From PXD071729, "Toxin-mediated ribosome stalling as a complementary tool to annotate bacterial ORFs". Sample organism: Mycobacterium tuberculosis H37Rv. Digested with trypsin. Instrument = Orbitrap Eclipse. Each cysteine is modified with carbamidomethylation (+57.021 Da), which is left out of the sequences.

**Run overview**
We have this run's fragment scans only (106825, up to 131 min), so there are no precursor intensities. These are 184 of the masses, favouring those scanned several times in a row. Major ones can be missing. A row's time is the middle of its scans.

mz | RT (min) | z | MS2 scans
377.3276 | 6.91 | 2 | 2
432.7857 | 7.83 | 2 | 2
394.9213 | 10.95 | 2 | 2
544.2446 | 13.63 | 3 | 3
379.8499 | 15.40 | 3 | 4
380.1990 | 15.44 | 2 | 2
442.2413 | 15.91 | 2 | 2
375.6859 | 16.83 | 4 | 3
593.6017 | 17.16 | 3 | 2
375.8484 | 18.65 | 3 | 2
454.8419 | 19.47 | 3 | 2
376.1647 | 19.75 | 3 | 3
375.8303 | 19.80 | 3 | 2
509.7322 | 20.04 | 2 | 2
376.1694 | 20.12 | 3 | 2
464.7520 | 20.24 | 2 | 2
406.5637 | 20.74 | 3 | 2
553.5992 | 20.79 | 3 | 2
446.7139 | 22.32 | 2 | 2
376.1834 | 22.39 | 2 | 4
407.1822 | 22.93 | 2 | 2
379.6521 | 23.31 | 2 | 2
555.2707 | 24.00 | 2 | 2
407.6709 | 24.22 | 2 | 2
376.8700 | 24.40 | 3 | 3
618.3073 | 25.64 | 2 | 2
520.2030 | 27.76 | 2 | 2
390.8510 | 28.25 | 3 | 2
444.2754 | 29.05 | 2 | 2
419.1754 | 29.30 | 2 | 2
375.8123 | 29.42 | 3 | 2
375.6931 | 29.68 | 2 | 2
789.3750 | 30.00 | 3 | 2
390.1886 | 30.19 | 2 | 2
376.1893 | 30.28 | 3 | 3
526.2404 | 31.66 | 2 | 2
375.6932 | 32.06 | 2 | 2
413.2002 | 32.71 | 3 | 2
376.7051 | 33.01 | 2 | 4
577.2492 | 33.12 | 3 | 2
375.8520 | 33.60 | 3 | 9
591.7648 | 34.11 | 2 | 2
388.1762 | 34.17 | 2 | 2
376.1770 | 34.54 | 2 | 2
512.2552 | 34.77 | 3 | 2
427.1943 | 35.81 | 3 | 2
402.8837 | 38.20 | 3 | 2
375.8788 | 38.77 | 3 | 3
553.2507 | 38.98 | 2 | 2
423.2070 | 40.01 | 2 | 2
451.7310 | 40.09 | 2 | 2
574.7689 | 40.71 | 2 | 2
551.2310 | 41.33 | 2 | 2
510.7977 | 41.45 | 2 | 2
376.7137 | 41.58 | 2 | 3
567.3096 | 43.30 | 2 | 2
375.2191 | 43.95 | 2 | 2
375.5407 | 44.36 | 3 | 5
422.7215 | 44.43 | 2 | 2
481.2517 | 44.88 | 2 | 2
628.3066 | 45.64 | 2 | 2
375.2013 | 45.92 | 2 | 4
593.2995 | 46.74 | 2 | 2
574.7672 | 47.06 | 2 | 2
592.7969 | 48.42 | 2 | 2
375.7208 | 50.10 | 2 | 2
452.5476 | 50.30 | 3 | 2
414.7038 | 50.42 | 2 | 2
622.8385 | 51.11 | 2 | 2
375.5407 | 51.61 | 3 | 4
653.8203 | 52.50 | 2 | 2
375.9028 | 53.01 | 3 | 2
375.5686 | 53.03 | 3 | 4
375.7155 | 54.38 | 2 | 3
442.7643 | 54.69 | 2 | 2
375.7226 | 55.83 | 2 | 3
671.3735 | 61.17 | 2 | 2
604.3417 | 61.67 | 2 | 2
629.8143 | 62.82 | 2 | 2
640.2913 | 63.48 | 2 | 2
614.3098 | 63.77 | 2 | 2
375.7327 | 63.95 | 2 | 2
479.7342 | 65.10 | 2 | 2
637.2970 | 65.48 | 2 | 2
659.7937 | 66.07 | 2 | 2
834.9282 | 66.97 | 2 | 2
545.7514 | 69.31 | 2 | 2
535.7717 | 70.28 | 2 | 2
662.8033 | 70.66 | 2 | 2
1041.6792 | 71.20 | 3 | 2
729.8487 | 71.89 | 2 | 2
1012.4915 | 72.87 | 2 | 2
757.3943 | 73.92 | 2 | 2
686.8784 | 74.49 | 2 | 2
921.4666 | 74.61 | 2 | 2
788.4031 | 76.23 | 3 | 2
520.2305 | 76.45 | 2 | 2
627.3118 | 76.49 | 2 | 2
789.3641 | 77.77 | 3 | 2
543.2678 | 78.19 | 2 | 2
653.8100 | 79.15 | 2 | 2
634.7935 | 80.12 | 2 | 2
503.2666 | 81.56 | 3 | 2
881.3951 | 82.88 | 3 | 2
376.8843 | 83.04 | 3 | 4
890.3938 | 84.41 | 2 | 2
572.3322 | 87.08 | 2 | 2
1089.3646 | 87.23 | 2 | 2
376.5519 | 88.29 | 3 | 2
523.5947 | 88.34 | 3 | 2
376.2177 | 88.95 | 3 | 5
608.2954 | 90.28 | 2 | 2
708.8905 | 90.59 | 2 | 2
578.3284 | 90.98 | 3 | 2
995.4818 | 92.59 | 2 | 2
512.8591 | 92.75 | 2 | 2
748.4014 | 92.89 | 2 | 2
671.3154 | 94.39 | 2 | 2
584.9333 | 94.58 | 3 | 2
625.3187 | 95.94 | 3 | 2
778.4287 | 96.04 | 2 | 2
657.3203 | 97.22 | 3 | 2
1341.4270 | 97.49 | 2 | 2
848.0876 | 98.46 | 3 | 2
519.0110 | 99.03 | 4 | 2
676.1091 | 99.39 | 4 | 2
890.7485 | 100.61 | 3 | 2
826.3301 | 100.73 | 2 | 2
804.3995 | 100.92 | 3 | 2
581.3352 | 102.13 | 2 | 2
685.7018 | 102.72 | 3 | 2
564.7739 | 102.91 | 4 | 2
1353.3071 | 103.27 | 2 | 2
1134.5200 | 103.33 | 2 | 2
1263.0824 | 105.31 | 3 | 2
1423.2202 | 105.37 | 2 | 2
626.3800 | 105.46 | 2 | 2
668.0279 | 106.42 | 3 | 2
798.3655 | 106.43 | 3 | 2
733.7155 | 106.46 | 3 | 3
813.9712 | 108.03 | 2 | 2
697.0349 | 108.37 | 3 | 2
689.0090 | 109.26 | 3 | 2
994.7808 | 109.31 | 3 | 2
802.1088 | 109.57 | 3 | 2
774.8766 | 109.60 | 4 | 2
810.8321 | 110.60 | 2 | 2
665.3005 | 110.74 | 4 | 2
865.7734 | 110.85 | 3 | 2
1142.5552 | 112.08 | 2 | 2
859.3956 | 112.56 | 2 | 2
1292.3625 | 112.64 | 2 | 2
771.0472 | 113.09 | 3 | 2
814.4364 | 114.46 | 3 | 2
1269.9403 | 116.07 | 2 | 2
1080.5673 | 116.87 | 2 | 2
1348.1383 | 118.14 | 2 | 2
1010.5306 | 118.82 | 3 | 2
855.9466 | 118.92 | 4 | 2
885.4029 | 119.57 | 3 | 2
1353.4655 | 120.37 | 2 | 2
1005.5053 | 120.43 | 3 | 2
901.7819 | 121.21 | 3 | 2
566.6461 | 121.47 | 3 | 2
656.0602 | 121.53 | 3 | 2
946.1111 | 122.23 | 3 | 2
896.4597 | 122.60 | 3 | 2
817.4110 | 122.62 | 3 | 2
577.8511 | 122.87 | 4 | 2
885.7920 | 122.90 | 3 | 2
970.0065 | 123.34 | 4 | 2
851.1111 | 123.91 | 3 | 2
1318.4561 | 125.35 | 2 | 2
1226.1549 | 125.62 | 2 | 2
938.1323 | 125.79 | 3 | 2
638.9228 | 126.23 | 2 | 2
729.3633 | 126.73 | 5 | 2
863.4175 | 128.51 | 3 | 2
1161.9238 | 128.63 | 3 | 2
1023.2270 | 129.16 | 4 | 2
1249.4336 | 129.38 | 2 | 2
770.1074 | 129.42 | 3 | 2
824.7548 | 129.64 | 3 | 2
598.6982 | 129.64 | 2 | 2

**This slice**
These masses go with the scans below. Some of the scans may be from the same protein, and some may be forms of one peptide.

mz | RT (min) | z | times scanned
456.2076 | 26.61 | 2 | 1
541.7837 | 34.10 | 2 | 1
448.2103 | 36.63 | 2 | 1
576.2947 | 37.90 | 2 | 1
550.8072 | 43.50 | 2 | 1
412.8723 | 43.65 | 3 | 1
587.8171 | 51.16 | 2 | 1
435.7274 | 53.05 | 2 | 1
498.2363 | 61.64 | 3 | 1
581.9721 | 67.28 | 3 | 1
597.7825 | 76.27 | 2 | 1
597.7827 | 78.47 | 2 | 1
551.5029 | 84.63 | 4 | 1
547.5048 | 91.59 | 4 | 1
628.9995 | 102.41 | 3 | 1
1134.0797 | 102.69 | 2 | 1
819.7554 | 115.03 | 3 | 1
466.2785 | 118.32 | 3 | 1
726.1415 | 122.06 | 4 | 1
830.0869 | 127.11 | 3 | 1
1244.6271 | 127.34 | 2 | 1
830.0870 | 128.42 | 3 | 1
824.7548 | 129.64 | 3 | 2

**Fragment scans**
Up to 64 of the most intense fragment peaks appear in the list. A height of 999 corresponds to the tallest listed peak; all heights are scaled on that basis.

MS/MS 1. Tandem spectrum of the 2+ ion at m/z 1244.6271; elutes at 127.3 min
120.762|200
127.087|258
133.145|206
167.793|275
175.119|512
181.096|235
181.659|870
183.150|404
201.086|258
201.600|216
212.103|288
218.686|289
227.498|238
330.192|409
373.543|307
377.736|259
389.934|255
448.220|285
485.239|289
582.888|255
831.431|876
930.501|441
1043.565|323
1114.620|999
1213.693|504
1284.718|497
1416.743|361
Peptide: GPLTDAEIEM[Oxidation]MAVALVGAGEAVATR (0.60); else GPLTDAEIEMM[Oxidation]AVALVGAGEAVATR (0.30)
The peaks do not settle the modification site.
Ion assignments, taking the likeliest candidate:
127.087 → a2
175.119 → y1
201.086 → int. AE
831.431 → y9
930.501 → y10
1114.620 → y12
1213.693 → y13
1284.718 → y14

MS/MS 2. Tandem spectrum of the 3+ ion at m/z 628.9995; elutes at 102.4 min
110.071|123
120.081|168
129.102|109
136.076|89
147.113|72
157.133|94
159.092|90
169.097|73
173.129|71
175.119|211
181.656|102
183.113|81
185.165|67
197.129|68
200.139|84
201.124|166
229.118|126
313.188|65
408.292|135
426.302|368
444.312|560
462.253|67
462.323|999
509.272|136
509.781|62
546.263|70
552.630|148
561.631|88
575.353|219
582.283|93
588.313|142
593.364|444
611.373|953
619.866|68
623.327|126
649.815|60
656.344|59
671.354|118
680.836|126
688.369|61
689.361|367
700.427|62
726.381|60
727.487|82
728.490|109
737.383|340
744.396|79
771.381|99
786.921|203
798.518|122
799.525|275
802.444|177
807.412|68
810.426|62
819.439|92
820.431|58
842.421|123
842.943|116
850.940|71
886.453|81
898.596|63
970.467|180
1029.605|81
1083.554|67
Peptide: YLHELDAQLLTGQIDR (0.99)
Ion assignments:
110.071 → imm(H)
136.076 → imm(Y)
175.119 → y1
588.313 → y5
623.327 → precursor-NH3³⁺
656.344 → b5
671.354 → y6-H2O
689.361 → y6
802.444 → y7
970.467 → b8
1083.554 → b9

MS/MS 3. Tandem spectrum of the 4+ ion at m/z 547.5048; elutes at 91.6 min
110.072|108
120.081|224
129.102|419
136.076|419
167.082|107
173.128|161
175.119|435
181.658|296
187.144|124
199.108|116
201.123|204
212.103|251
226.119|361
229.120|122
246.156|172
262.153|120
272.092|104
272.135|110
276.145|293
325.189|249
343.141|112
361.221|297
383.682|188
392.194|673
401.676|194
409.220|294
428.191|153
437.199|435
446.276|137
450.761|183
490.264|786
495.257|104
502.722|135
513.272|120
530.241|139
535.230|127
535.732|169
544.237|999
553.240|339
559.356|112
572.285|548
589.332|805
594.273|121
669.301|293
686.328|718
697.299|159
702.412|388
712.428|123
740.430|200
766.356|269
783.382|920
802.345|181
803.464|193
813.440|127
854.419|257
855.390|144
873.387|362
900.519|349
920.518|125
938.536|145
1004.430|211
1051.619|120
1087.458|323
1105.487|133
Peptide: ESHPHDVAMTVEAPNYYAR (0.99)
Ion assignments:
110.072 → imm(H)
136.076 → imm(Y)
173.128 → int. TV-CO
175.119 → y1
201.123 → int. TV
212.103 → int. PN
229.120 → int. VE
246.156 → y2
343.141 → b6-H2O²⁺
383.682 → y6-NH3²⁺
392.194 → y6²⁺
401.676 → b7²⁺
409.220 → y3
428.191 → b8-H2O²⁺
437.199 → b8²⁺
502.722 → b9²⁺
544.237 → b10-H2O²⁺
553.240 → b10²⁺
572.285 → y4
669.301 → y5-NH3
686.328 → y5
766.356 → y6-NH3
783.382 → y6
802.345 → b7
854.419 → y7
855.390 → b8-H2O
873.387 → b8
1004.430 → b9
1087.458 → b10-H2O
1105.487 → b10
Probable co-eluting peptide: KVPQVSTPTLVEVSR, charge 3, m/z 547.32; its peaks: y2 262.153, y3 361.221, y4 490.264, y5 589.332, y6 702.412, b7 740.430, y7 803.464, y8 900.519, b9 938.536, b10 1051.619

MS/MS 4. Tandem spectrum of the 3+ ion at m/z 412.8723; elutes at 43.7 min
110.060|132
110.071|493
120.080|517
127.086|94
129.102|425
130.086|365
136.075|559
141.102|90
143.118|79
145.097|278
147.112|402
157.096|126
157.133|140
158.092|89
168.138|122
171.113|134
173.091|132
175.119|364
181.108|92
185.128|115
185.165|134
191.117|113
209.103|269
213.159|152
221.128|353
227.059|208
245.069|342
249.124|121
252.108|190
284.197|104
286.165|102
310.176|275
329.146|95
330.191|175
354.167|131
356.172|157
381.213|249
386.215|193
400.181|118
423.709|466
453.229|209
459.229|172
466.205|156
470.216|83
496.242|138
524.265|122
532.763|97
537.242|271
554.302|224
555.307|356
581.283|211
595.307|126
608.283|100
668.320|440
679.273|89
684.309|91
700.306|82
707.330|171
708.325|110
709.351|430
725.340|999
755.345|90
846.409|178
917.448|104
Peptide: ATFAHNVDAYK (0.99)
Ion assignments:
110.071 → imm(H)
120.080 → imm(F)
129.102 → y1-H2O
130.086 → y1-NH3
136.075 → imm(Y)
145.097 → a2
147.112 → y1
173.091 → b2
310.176 → y2
329.146 → int. NVD
356.172 → int. FAH
381.213 → y3
400.181 → int. NVDA
423.709 → y7²⁺
459.229 → y8²⁺
466.205 → int. HNVD
470.216 → int. FAHN
496.242 → y4
532.763 → y9²⁺
537.242 → b10-NH3²⁺
595.307 → y5
709.351 → y6
846.409 → y7
917.448 → y8
Probable co-eluting peptide: VGSGAFMR, charge 2, m/z 412.71; its peaks: b2 157.096, y1 175.119, y3 453.229, y4 524.265, y5 581.283, y6 668.320, y7 725.340

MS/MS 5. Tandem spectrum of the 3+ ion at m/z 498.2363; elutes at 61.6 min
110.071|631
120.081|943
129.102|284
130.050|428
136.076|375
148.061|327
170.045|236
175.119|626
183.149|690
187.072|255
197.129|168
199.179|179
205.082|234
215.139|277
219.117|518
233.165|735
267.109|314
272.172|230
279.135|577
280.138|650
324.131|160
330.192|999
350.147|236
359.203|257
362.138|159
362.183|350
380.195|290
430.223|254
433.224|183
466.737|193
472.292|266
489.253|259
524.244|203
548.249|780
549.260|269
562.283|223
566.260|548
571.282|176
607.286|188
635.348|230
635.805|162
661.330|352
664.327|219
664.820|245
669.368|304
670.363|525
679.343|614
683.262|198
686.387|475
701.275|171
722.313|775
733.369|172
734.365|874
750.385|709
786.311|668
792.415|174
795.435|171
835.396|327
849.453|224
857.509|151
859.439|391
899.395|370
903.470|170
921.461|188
Peptide: EIHADLLEHTEGE (0.99)
Ion assignments:
110.071 → imm(H)
130.050 → y1-H2O
148.061 → y1
187.072 → y2-H2O
205.082 → y2
215.139 → a2
324.131 → int. HAD
362.183 → b3-H2O
380.195 → b3
433.224 → b4-H2O
548.249 → b5-H2O
566.260 → b5
571.282 → b10-H2O²⁺
635.805 → b11-H2O²⁺
661.330 → b6-H2O
664.327 → b12-H2O²⁺
679.343 → b6
683.262 → y6-H2O
701.275 → y6
792.415 → b7
903.470 → b8-H2O
921.461 → b8

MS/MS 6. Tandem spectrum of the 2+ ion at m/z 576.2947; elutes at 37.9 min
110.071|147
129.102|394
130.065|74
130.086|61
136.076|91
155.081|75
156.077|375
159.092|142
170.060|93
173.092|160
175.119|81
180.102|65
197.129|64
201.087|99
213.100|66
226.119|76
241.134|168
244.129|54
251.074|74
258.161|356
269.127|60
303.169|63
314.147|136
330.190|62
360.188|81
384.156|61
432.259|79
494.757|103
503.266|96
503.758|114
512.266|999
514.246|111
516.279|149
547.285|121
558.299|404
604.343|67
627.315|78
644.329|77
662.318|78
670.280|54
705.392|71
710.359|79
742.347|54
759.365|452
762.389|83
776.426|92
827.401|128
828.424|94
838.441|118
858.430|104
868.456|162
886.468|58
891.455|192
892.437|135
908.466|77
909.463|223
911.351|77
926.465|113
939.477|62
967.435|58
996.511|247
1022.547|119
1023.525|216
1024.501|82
Peptide: GAPVDRLETGH (0.99)
Ion assignments:
110.071 → imm(H)
156.077 → y1
213.100 → y2
226.119 → b3
314.147 → y3
503.266 → y9-H2O²⁺
503.758 → y9-NH3²⁺
512.266 → y9²⁺
827.401 → y7
838.441 → b8
908.466 → y8-H2O
926.465 → y8
939.477 → b9
996.511 → b10
1023.525 → y9
Probable co-eluting peptide: YPDATTGTAVR, charge 2, m/z 576.29; its peaks: y1 175.119, y6 604.343, y7 705.392, y8 776.426, y9 891.455

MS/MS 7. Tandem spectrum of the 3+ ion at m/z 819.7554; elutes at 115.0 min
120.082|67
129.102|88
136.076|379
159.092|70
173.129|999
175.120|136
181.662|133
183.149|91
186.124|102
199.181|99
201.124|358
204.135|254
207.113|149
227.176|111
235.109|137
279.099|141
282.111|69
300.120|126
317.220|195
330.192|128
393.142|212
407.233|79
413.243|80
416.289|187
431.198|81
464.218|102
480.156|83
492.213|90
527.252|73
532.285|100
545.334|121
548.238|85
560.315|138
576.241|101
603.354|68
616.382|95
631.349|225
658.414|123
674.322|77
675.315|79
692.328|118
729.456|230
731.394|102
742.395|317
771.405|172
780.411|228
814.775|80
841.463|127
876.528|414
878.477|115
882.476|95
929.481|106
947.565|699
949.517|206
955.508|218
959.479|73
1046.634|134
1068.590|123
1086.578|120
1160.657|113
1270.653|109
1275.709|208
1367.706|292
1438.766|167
Peptide: IILACGFDSIPSDLNVYQLYR (0.90)
Ion assignments:
120.082 → imm(F)
136.076 → imm(Y)
175.120 → y1
199.181 → a2
227.176 → b2
742.395 → y5
841.463 → y6
955.508 → y7
959.479 → b9-H2O
1068.590 → y8
1270.653 → y10
1367.706 → y11
Probable co-eluting peptide: TVYDNVAFALEVIGK, charge 2, m/z 819.94; its peaks: b2 201.124, y2 204.135, y3 317.220, y4 416.289, y5 545.334, b6 692.328, y7 729.456, y8 876.528, y9 947.565, y10 1046.634, y12 1275.709, y13 1438.766

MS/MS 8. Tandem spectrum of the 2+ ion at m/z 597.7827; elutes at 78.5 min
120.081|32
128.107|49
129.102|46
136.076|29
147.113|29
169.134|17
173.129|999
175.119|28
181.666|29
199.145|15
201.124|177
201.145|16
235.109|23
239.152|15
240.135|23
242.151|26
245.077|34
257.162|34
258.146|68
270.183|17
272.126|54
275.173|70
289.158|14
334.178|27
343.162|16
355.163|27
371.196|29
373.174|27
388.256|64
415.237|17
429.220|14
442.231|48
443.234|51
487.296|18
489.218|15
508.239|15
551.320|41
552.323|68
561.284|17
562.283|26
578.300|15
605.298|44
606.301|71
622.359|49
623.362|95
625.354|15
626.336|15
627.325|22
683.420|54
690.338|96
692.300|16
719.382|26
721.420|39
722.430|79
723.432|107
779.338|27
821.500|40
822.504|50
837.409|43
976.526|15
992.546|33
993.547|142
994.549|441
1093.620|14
Peptide: EDLFGACLNR (0.90)
Ion assignments:
120.081 → imm(F)
175.119 → y1
245.077 → b2
289.158 → y2
562.283 → y4
690.338 → y6
837.409 → y7
Probable co-eluting peptide: RQEYDSMQAPVVGGVR, charge 3, m/z 597.97; its peaks: y5 487.296, y7 683.420, b5 692.300, b6 779.338

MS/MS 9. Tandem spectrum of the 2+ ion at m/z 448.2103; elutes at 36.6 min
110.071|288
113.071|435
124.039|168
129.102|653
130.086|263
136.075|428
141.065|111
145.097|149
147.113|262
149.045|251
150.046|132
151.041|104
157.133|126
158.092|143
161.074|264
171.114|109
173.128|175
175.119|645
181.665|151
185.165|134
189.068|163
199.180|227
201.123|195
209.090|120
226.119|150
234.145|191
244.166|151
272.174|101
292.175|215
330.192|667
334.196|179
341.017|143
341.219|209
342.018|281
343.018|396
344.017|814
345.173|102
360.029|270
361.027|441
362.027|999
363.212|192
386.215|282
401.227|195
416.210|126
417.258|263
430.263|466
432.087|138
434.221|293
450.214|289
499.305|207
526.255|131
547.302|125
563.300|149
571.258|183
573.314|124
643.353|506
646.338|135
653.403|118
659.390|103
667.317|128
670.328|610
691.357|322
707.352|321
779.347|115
Peptide: GMGSLGAM[Oxidation]R (0.85)
Ion assignments:
158.092 → y1-NH3
161.074 → a2
175.119 → y1
189.068 → b2
345.173 → y7-H2O²⁺
386.215 → y4-CH4SO
416.210 → precursor-CH4SO²⁺
450.214 → y4
563.300 → y5
643.353 → y7-CH4SO
707.352 → y7

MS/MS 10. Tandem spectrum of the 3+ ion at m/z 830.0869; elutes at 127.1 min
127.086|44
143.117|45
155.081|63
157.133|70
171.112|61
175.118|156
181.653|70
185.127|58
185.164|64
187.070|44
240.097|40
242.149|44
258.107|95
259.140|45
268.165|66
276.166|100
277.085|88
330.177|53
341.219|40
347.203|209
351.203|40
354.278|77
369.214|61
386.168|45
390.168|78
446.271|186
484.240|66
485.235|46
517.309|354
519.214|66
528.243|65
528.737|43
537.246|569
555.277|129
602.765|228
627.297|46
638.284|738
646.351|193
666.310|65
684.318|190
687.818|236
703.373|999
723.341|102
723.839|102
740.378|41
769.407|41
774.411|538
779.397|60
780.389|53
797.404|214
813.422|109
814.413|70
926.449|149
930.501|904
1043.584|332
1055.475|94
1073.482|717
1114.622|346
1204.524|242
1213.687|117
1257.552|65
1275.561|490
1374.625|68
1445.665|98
Peptide: GPLTDAEIEM[Oxidation]MAVALVGAGEAVATR (0.98)
Ion assignments:
127.086 → a2
143.117 → int. AV-CO
155.081 → b2
157.133 → int. AL-CO
171.112 → int. AV
175.118 → y1
185.127 → int. AL
187.070 → int. DA
240.097 → int. AGE-H2O
242.149 → int. AVA
258.107 → int. AGE
259.140 → y2-NH3
268.165 → b3
276.166 → y2
277.085 → int. EM[Oxidation]
330.177 → y3-NH3
341.219 → a4
347.203 → y3
351.203 → b4-H2O
369.214 → b4
390.168 → int. IEM[Oxidation]
446.271 → y4
484.240 → b5
517.309 → y5
519.214 → int. EIEM[Oxidation]
555.277 → b6
627.297 → int. PLTDAE
646.351 → y6
666.310 → b7-H2O
684.318 → b7
703.373 → y7
769.407 → a8
774.411 → y8
779.397 → b8-H2O
797.404 → b8
813.422 → y9-H2O
926.449 → b9
930.501 → y10
1043.584 → y11
1055.475 → b10-H2O
1073.482 → b10
1114.622 → y12
1204.524 → b11
1213.687 → y13
1257.552 → b12-H2O
1275.561 → b12
1374.625 → b13
1445.665 → b14

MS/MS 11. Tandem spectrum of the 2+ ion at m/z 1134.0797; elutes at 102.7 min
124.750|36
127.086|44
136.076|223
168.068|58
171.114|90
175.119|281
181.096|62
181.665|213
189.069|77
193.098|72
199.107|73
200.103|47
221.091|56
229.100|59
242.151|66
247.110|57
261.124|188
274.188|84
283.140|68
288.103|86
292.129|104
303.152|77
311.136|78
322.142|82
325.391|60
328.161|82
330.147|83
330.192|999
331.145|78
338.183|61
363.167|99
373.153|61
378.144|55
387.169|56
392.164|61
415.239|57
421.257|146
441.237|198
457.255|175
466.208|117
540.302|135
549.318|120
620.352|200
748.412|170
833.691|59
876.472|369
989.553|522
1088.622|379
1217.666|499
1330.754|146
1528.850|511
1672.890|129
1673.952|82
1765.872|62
Peptide: AAMGYTGSPTIEVLQQAQFVR (0.99)
Ion assignments:
136.076 → imm(Y)
171.114 → int. PT-CO
175.119 → y1
181.096 → int. PT-H2O
189.069 → int. MG
193.098 → int. GY-CO
199.107 → int. PT
200.103 → int. QA
221.091 → int. GY
242.151 → int. LQ
274.188 → y2
322.142 → int. GYT
328.161 → int. QQA
331.145 → b4
421.257 → y3
441.237 → int. PTIE
540.302 → int. PTIEV
549.318 → y4
620.352 → y5
748.412 → y6
876.472 → y7
989.553 → y8
1088.622 → y9
1217.666 → y10
1330.754 → y11
1528.850 → y13
1672.890 → y15

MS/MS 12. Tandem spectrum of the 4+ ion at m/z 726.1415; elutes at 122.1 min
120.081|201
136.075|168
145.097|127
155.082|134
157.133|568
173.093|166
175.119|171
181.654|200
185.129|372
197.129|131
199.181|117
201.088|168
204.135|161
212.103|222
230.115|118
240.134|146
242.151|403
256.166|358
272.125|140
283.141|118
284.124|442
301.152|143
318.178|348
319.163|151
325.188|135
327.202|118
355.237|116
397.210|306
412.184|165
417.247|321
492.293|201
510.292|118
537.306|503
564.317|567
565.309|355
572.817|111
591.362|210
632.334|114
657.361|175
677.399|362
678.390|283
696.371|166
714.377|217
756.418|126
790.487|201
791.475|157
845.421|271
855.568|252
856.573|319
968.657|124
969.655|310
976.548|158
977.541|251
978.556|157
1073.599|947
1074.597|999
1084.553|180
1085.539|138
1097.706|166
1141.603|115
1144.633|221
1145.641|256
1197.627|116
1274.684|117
Peptide: ALAAGASTAMLGSLLAGTAEAPGELIFVNGK (0.90)
Ion assignments:
120.081 → imm(F)
145.097 → int. TA-CO
155.082 → int. PG
157.133 → a2
173.093 → int. TA
185.129 → b2
201.088 → int. AE
204.135 → y2
242.151 → int. LAG
256.166 → b3
272.125 → int. AEA
284.124 → int. PGE
301.152 → y3-NH3
318.178 → y3
327.202 → b4
355.237 → int. LLAG
397.210 → int. PGEL
417.247 → y4
510.292 → int. PGELI
537.306 → y10²⁺
564.317 → y5
572.817 → y11²⁺
657.361 → int. PGELIF
677.399 → y6
696.371 → b9-H2O
714.377 → b9
790.487 → y7
845.421 → b10
976.548 → y9
1073.599 → y10
1074.597 → y10+i
1084.553 → b13-H2O
1144.633 → y11
1145.641 → y11+i
1197.627 → b14-H2O
Probable co-eluting peptide: GATYGMTQLLYSDAIVGFLR, charge 3, m/z 726.04; its peaks: y1 175.119, b3 230.115, y4 492.293, y5 591.362, y9 977.541

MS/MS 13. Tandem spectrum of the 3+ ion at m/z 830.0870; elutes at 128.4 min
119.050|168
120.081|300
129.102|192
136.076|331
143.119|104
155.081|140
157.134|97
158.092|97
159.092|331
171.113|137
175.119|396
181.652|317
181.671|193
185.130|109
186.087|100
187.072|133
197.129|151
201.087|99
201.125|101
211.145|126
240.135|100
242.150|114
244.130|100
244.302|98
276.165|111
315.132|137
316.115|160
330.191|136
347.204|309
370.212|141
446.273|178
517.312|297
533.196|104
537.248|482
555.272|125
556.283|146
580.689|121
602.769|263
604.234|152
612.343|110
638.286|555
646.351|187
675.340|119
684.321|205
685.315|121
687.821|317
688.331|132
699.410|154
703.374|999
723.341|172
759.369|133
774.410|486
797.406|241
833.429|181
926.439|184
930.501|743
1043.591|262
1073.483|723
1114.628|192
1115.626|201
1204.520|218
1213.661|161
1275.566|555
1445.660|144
Same precursor as scan 10. Recurring here: scan 10's y4, y5, y6, y7, y8, y10, y11 and y12.
Peptide: GPLTDAEIEM[Oxidation]MAVALVGAGEAVATR (0.90); else GPLTDAEIEMM[Oxidation]AVALVGAGEAVATR (0.05)
The peaks do not settle the modification site.
Ion assignments, taking the likeliest candidate:
143.119 → int. AV-CO
155.081 → b2
157.134 → int. AL-CO
158.092 → y1-NH3
171.113 → int. AV
175.119 → y1
185.130 → int. AL
186.087 → int. GAG
187.072 → int. DA
201.087 → int. AE
211.145 → int. PL
242.150 → int. AVA
276.165 → y2
315.132 → int. GAGE
316.115 → int. DAE
347.204 → y3
446.273 → y4
517.312 → y5
555.272 → b6
646.351 → y6
684.321 → b7
703.374 → y7
774.410 → y8
797.406 → b8
926.439 → b9
930.501 → y10
1043.591 → y11
1073.483 → b10
1114.628 → y12
1115.626 → y12+i
1204.520 → b11
1275.566 → b12
1445.660 → b14

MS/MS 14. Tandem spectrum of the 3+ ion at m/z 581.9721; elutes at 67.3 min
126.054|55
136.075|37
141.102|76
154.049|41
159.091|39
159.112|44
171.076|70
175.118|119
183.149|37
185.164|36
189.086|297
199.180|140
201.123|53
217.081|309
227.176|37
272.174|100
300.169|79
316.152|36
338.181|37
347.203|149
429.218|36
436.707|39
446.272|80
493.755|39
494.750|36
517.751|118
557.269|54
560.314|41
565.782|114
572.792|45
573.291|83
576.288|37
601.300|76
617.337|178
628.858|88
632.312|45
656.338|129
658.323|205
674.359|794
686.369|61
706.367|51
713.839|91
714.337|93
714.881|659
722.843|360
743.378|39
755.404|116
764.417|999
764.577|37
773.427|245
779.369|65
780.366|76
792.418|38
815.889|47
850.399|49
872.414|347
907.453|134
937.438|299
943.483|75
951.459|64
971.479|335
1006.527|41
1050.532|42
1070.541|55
Peptide: SEVGDRVEVVGGNVATR (0.99)
Ion assignments:
175.118 → y1
189.086 → a2
217.081 → b2
300.169 → y6-H2O²⁺
316.152 → b3
347.203 → y3
436.707 → b8²⁺
446.272 → y4
560.314 → y5
576.288 → precursor-NH3³⁺
617.337 → y6
628.858 → y12²⁺
674.359 → y7
686.369 → y13²⁺
706.367 → y14-NH3²⁺
714.881 → y14²⁺
743.378 → b7
764.417 → y15²⁺
773.427 → y8
872.414 → b8
943.483 → a9
971.479 → b9
1070.541 → b10

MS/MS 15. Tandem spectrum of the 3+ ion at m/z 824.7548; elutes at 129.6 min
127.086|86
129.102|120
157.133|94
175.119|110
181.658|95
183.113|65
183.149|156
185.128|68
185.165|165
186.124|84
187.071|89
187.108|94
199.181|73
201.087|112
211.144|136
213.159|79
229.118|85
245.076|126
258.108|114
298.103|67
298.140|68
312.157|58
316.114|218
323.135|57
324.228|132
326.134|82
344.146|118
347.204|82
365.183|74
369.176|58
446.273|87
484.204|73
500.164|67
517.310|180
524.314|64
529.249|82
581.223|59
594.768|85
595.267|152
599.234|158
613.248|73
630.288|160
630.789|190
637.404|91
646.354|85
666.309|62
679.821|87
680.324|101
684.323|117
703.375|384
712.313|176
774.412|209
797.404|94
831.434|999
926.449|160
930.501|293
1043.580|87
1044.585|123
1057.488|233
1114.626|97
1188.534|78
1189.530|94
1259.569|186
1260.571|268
Against scan 10, this peptide measures about 16.00 Da lighter. The peaks in common include scan 10's y4, y5, y6, y7, y8, y10, y11 and y12. Moved by the same mass: that scan's b10 to 1057.488, b11 to 1188.534, b12 to 1259.569.
Peptide: GPLTDAEIEMMAVALVGAGEAVATR (0.99)
Ion assignments:
127.086 → a2
157.133 → int. AL-CO
175.119 → y1
183.149 → int. PL-CO
185.128 → int. AL
185.165 → int. LV-CO
187.071 → int. DA
201.087 → int. AE
211.144 → int. PL
213.159 → int. LV
258.108 → int. AGE
298.103 → int. DAE-H2O
316.114 → int. DAE
347.204 → y3
446.273 → y4
517.310 → y5
646.354 → y6
666.309 → b7-H2O
684.323 → b7
703.375 → y7
774.412 → y8
797.404 → b8
831.434 → y9
926.449 → b9
930.501 → y10
1043.580 → y11
1057.488 → b10
1114.626 → y12
1188.534 → b11
1189.530 → b11+i
1259.569 → b12
1260.571 → b12+i

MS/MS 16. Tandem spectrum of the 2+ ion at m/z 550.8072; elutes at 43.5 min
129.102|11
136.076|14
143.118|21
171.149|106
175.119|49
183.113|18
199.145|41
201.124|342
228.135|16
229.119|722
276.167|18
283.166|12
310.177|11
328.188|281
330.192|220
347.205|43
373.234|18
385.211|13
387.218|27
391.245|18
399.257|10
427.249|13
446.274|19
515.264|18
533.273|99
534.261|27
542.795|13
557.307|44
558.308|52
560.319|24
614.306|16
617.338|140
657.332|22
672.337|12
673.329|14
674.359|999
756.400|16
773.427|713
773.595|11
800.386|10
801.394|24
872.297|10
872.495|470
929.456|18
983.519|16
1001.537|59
Compared with scan 14, the neutral mass is about 643.29 Da lighter. Shared peaks include scan 14's y1, y3, y4, y5, y6, y7 and y8. Moved by the same mass: that scan's b8 to 229.119 (b2 here), b9 to 328.188 (b3 here).
Peptide: VEVVGGNVATR (0.99)
Ion assignments:
171.149 → int. VV-CO
175.119 → y1
199.145 → int. VV
201.124 → a2
229.119 → b2
276.167 → y2
310.177 → b3-H2O
328.188 → b3
347.205 → y3
385.211 → int. EVVG
387.218 → y8²⁺
446.274 → y4
560.319 → y5
617.338 → y6
657.332 → y7-NH3
674.359 → y7
756.400 → y8-NH3
773.427 → y8
872.495 → y9
1001.537 → y10
Probable co-eluting peptide: GLGAGADPEVGR, charge 2, m/z 549.78; its peaks: b3 228.135, y5 557.307, y6 672.337, y8 800.386

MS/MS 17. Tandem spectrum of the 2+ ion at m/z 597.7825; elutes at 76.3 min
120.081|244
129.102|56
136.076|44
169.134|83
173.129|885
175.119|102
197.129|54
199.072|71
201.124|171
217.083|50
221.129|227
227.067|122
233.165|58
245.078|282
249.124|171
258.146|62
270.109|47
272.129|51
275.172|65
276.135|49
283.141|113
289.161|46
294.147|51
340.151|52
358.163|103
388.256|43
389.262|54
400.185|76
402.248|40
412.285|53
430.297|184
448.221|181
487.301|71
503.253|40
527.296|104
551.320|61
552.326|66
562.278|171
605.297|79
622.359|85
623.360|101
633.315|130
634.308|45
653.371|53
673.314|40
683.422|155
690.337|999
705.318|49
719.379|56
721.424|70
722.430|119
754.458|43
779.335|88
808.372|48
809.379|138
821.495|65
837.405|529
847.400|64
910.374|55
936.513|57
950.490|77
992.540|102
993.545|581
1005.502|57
The same precursor as scan 8, but 2 min earlier. Recurring here: scan 8's b2, y1, y2, y4, y6 and y7.
Peptide: EDLFGACLNR (0.99)
Ion assignments:
120.081 → imm(F)
175.119 → y1
217.083 → a2
227.067 → b2-H2O
245.078 → b2
276.135 → int. FGA
289.161 → y2
340.151 → b3-H2O
358.163 → b3
402.248 → y3
562.278 → y4
633.315 → y5
673.314 → y6-NH3
690.337 → y6
837.405 → y7
950.490 → y8
Probable co-eluting peptide: RQEYDSMQAPVVGGVR, charge 3, m/z 597.97; its peaks: y5 487.301, y7 683.422, y8 754.458, b6 779.335, b7 910.374

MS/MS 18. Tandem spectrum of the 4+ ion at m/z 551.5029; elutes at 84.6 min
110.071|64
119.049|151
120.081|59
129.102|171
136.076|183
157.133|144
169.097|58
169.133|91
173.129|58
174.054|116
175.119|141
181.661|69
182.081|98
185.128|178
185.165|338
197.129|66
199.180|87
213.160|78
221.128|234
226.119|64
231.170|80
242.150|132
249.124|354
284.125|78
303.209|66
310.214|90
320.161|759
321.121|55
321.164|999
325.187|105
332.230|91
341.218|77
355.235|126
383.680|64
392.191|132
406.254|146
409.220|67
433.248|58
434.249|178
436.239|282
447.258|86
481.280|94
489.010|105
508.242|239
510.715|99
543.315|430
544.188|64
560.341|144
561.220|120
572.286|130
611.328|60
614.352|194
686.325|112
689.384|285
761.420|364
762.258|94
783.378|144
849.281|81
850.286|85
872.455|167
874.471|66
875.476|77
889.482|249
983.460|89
Against scan 3, the neutral mass is about 15.99 Da heavier. The peaks in common include that scan's y1, y3, y4, y5, y6 and y6²⁺. Shifted by that mass, divided by the ion's charge: that scan's b9²⁺ to 510.715.
Peptide: ESHPHDVAM[Oxidation]TVEAPNYYAR (0.90)
Ion assignments:
110.071 → imm(H)
136.076 → imm(Y)
175.119 → y1
383.680 → y6-NH3²⁺
392.191 → y6²⁺
409.220 → y3
510.715 → b9²⁺
572.286 → y4
686.325 → y5
783.378 → y6
983.460 → y8
Probable co-eluting peptide: VLQFAPGELK, charge 2, m/z 551.32; its peaks: b2 213.160, b3 341.218, y5 543.315, y6 614.352, y7 761.420, y8 889.482

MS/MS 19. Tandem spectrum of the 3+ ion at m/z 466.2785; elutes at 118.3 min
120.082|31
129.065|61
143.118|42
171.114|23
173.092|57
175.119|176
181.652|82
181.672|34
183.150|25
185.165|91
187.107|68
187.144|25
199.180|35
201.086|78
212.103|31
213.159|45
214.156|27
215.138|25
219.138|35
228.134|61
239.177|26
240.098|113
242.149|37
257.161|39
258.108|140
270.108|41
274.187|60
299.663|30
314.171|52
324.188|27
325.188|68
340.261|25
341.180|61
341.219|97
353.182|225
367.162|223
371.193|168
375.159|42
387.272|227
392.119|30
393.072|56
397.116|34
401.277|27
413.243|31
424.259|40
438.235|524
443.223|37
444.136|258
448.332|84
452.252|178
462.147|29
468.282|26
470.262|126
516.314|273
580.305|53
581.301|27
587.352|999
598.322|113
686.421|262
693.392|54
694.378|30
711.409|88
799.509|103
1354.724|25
Peptide: EQIVQLVAELVR (0.99)
Ion assignments:
143.118 → int. VA-CO
171.114 → int. VA
173.092 → int. AE-CO
175.119 → y1
185.165 → int. IV-CO
201.086 → int. AE
213.159 → int. IV
214.156 → int. QI-CO
228.134 → int. VQ
240.098 → b2-H2O
242.149 → int. QI
257.161 → y2-NH3
258.108 → b2
274.187 → y2
314.171 → int. AEL
341.219 → int. QIV
353.182 → b3-H2O
371.193 → b3
387.272 → y3
413.243 → int. LVAE
452.252 → b4-H2O
470.262 → b4
516.314 → y4
580.305 → b5-H2O
587.352 → y5
598.322 → b5
686.421 → y6
693.392 → b6-H2O
694.378 → b6-NH3
711.409 → b6
799.509 → y7

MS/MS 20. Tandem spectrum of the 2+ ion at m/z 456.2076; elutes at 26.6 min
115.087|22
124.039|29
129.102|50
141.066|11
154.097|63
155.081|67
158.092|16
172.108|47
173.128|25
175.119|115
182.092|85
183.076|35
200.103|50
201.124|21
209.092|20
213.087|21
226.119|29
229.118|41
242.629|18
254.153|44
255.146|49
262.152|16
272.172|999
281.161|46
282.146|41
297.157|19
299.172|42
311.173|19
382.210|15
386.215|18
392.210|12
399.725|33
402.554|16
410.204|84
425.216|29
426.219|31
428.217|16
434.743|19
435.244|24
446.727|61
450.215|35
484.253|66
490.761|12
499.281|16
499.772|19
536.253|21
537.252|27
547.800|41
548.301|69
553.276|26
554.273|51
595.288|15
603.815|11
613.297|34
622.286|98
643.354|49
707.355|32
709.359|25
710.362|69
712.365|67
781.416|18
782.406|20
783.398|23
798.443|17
Relative to scan 9, the neutral mass is about 15.99 Da heavier. Shared peaks include that scan's y1, y4 and y7.
Peptide: GM[Oxidation]GSLGAM[Oxidation]R (0.90)
Ion assignments:
141.066 → b2-CH4SO
158.092 → y1-NH3
175.119 → y1
386.215 → y4-CH4SO
450.215 → y4
643.354 → y7-CH4SO
707.355 → y7
Probable co-eluting peptide: QAGVQYSR, charge 2, m/z 454.73; its peaks: b2 200.103, y2 262.152, y3 425.216, b5 484.253, y4 553.276, y6 709.359

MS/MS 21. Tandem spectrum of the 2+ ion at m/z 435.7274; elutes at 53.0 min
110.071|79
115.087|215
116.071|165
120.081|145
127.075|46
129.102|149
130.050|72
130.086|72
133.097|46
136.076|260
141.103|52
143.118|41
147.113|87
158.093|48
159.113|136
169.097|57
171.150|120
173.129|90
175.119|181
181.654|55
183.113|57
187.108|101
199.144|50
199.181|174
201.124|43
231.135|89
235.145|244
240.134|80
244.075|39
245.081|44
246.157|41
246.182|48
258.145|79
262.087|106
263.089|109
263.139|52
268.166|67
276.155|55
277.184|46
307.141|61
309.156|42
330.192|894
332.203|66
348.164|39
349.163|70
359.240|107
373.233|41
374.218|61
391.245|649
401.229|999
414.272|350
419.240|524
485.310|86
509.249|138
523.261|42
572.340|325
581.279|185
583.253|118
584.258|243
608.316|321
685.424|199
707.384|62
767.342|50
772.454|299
Peptide: YVVSGW[Trp->Kynurenin]R (0.40)
Ion assignments:
136.076 → imm(Y)
158.093 → y1-NH3
175.119 → y1
235.145 → a2
263.139 → b2
348.164 → y2-NH3
509.249 → y4
608.316 → y5
707.384 → y6

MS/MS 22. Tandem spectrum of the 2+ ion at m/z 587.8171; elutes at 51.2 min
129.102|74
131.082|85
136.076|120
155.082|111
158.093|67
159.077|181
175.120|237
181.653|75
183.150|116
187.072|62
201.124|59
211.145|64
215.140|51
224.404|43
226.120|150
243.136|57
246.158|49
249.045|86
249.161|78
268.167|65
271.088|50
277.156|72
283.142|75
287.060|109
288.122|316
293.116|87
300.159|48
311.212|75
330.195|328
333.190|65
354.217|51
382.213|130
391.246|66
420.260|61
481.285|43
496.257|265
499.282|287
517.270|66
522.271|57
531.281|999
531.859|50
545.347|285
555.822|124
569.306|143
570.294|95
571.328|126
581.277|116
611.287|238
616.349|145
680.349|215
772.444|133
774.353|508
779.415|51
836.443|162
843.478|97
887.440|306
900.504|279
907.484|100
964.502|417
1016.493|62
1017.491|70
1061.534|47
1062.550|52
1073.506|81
Peptide: LPGAGVVM[Oxidation]GTTR (0.99)
Ion assignments:
158.093 → y1-NH3
175.120 → y1
183.150 → a2
211.145 → b2
226.120 → int. PGA
268.167 → b3
283.142 → int. PGAG
382.213 → int. PGAGV
481.285 → int. PGAGVV
499.282 → y11-CH4SO²⁺
522.271 → y11-H2O²⁺
531.281 → y11²⁺
555.822 → precursor-CH4SO²⁺
581.277 → y5
616.349 → y6-CH4SO
680.349 → y6
772.444 → y8-CH4SO
779.415 → y7
836.443 → y8
843.478 → y9-CH4SO
900.504 → y10-CH4SO
907.484 → y9
964.502 → y10
1061.534 → y11
Probable co-eluting peptide: TGELYDYSAR, charge 2, m/z 587.77; its peaks: b2 159.077, y2 246.158, b3 288.122, y3 333.190, y4 496.257, y5 611.287, y6 774.353, y7 887.440, y9 1073.506

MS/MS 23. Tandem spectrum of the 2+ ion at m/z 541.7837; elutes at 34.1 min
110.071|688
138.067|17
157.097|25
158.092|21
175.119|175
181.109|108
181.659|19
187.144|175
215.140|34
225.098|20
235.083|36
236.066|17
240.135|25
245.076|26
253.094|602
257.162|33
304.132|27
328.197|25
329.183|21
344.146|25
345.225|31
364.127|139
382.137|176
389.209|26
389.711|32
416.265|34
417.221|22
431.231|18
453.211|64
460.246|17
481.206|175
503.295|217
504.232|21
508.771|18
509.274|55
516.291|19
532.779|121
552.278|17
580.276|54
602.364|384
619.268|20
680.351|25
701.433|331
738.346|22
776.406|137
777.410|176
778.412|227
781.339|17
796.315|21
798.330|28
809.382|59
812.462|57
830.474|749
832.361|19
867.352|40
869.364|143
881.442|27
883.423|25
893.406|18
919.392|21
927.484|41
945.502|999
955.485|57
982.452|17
Peptide: HDEVVSAAVR (0.99)
Ion assignments:
110.071 → imm(H)
158.092 → y1-NH3
175.119 → y1
225.098 → a2
235.083 → b2-H2O
245.076 → int. DE
253.094 → b2
257.162 → y2-NH3
328.197 → y3-NH3
329.183 → int. VSAA
344.146 → int. DEV
345.225 → y3
364.127 → b3-H2O
382.137 → b3
416.265 → y4
453.211 → a4
481.206 → b4
503.295 → y5
532.779 → precursor-H2O²⁺
552.278 → a5
580.276 → b5
602.364 → y6
701.433 → y7
738.346 → b7
809.382 → b8
812.462 → y8-H2O
830.474 → y8
927.484 → y9-H2O
945.502 → y9
Probable co-eluting peptide: VGM[Oxidation]PYVNQR, charge 2, m/z 540.27; its peaks: b2 157.097, b3 304.132, y3 417.221, y4 516.291, y6 776.406

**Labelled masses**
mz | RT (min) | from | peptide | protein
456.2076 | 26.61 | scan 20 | GM[Oxidation]GSLGAM[Oxidation]R | guaB
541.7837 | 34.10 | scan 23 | HDEVVSAAVR | Conserved protein (O05861)
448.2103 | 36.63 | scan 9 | GMGSLGAM[Oxidation]R | guaB
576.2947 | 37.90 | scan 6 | GAPVDRLETGH | Possible transcriptional regulatory protein (Probably TetR-family) (O53661)
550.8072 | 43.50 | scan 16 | VEVVGGNVATR | guaB
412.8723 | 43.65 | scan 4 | ATFAHNVDAYK | Rv2953
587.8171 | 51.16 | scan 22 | LPGAGVVM[Oxidation]GTTR | Rv2953
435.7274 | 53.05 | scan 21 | YVVSGW[Trp->Kynurenin]R (only a guess) | Conserved protein (O05861), if the peptide is right
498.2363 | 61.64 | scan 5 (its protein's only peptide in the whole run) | EIHADLLEHTEGE | rpoZ (rests on one peptide)
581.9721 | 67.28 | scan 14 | SEVGDRVEVVGGNVATR | guaB
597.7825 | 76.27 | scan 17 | EDLFGACLNR | Possible transcriptional regulatory protein (Probably TetR-family) (O53661)
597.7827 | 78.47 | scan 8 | EDLFGACLNR | Possible transcriptional regulatory protein (Probably TetR-family) (O53661)
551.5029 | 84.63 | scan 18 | ESHPHDVAM[Oxidation]TVEAPNYYAR | guaB
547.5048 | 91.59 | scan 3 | ESHPHDVAMTVEAPNYYAR | guaB
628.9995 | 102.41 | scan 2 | YLHELDAQLLTGQIDR | mazE6
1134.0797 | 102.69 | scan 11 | AAMGYTGSPTIEVLQQAQFVR | guaB
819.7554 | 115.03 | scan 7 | IILACGFDSIPSDLNVYQLYR | Rv2953
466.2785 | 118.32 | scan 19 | EQIVQLVAELVR | Possible transcriptional regulatory protein (Probably TetR-family) (O53661)
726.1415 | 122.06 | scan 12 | ALAAGASTAMLGSLLAGTAEAPGELIFVNGK | guaB
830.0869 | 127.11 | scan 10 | GPLTDAEIEM[Oxidation]MAVALVGAGEAVATR | Possible transcriptional regulatory protein (Probably TetR-family) (O53661)
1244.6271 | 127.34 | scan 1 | GPLTDAEIEM[Oxidation]MAVALVGAGEAVATR (site uncertain) | Possible transcriptional regulatory protein (Probably TetR-family) (O53661)
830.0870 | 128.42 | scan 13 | GPLTDAEIEM[Oxidation]MAVALVGAGEAVATR (site uncertain) | Possible transcriptional regulatory protein (Probably TetR-family) (O53661)
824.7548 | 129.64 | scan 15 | GPLTDAEIEMMAVALVGAGEAVATR | Possible transcriptional regulatory protein (Probably TetR-family) (O53661)

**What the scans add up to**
- Scans 1, 6, 8, 10, 13, 15, 17 and 19: 4 peptides of Possible transcriptional regulatory protein (Probably TetR-family) (Rv0238, O53661). These scans cover residues 57-66, 129-140, 145-169 and 194-204 of its 204 residues.
- Scans 3, 9, 11, 12, 14, 16, 18 and 20: 6 peptides of Inosine-5'-monophosphate dehydrogenase (guaB, P9WKI7). These scans cover residues 301-317, 386-416, 423-431, 483-503 and 511-529 of its 529 residues.
- Scans 4, 7 and 22: 3 peptides of Trans-acting enoyl reductase (Rv2953, P9WGV5). These scans cover residues 136-156, 354-364 and 405-416 of its 418 residues.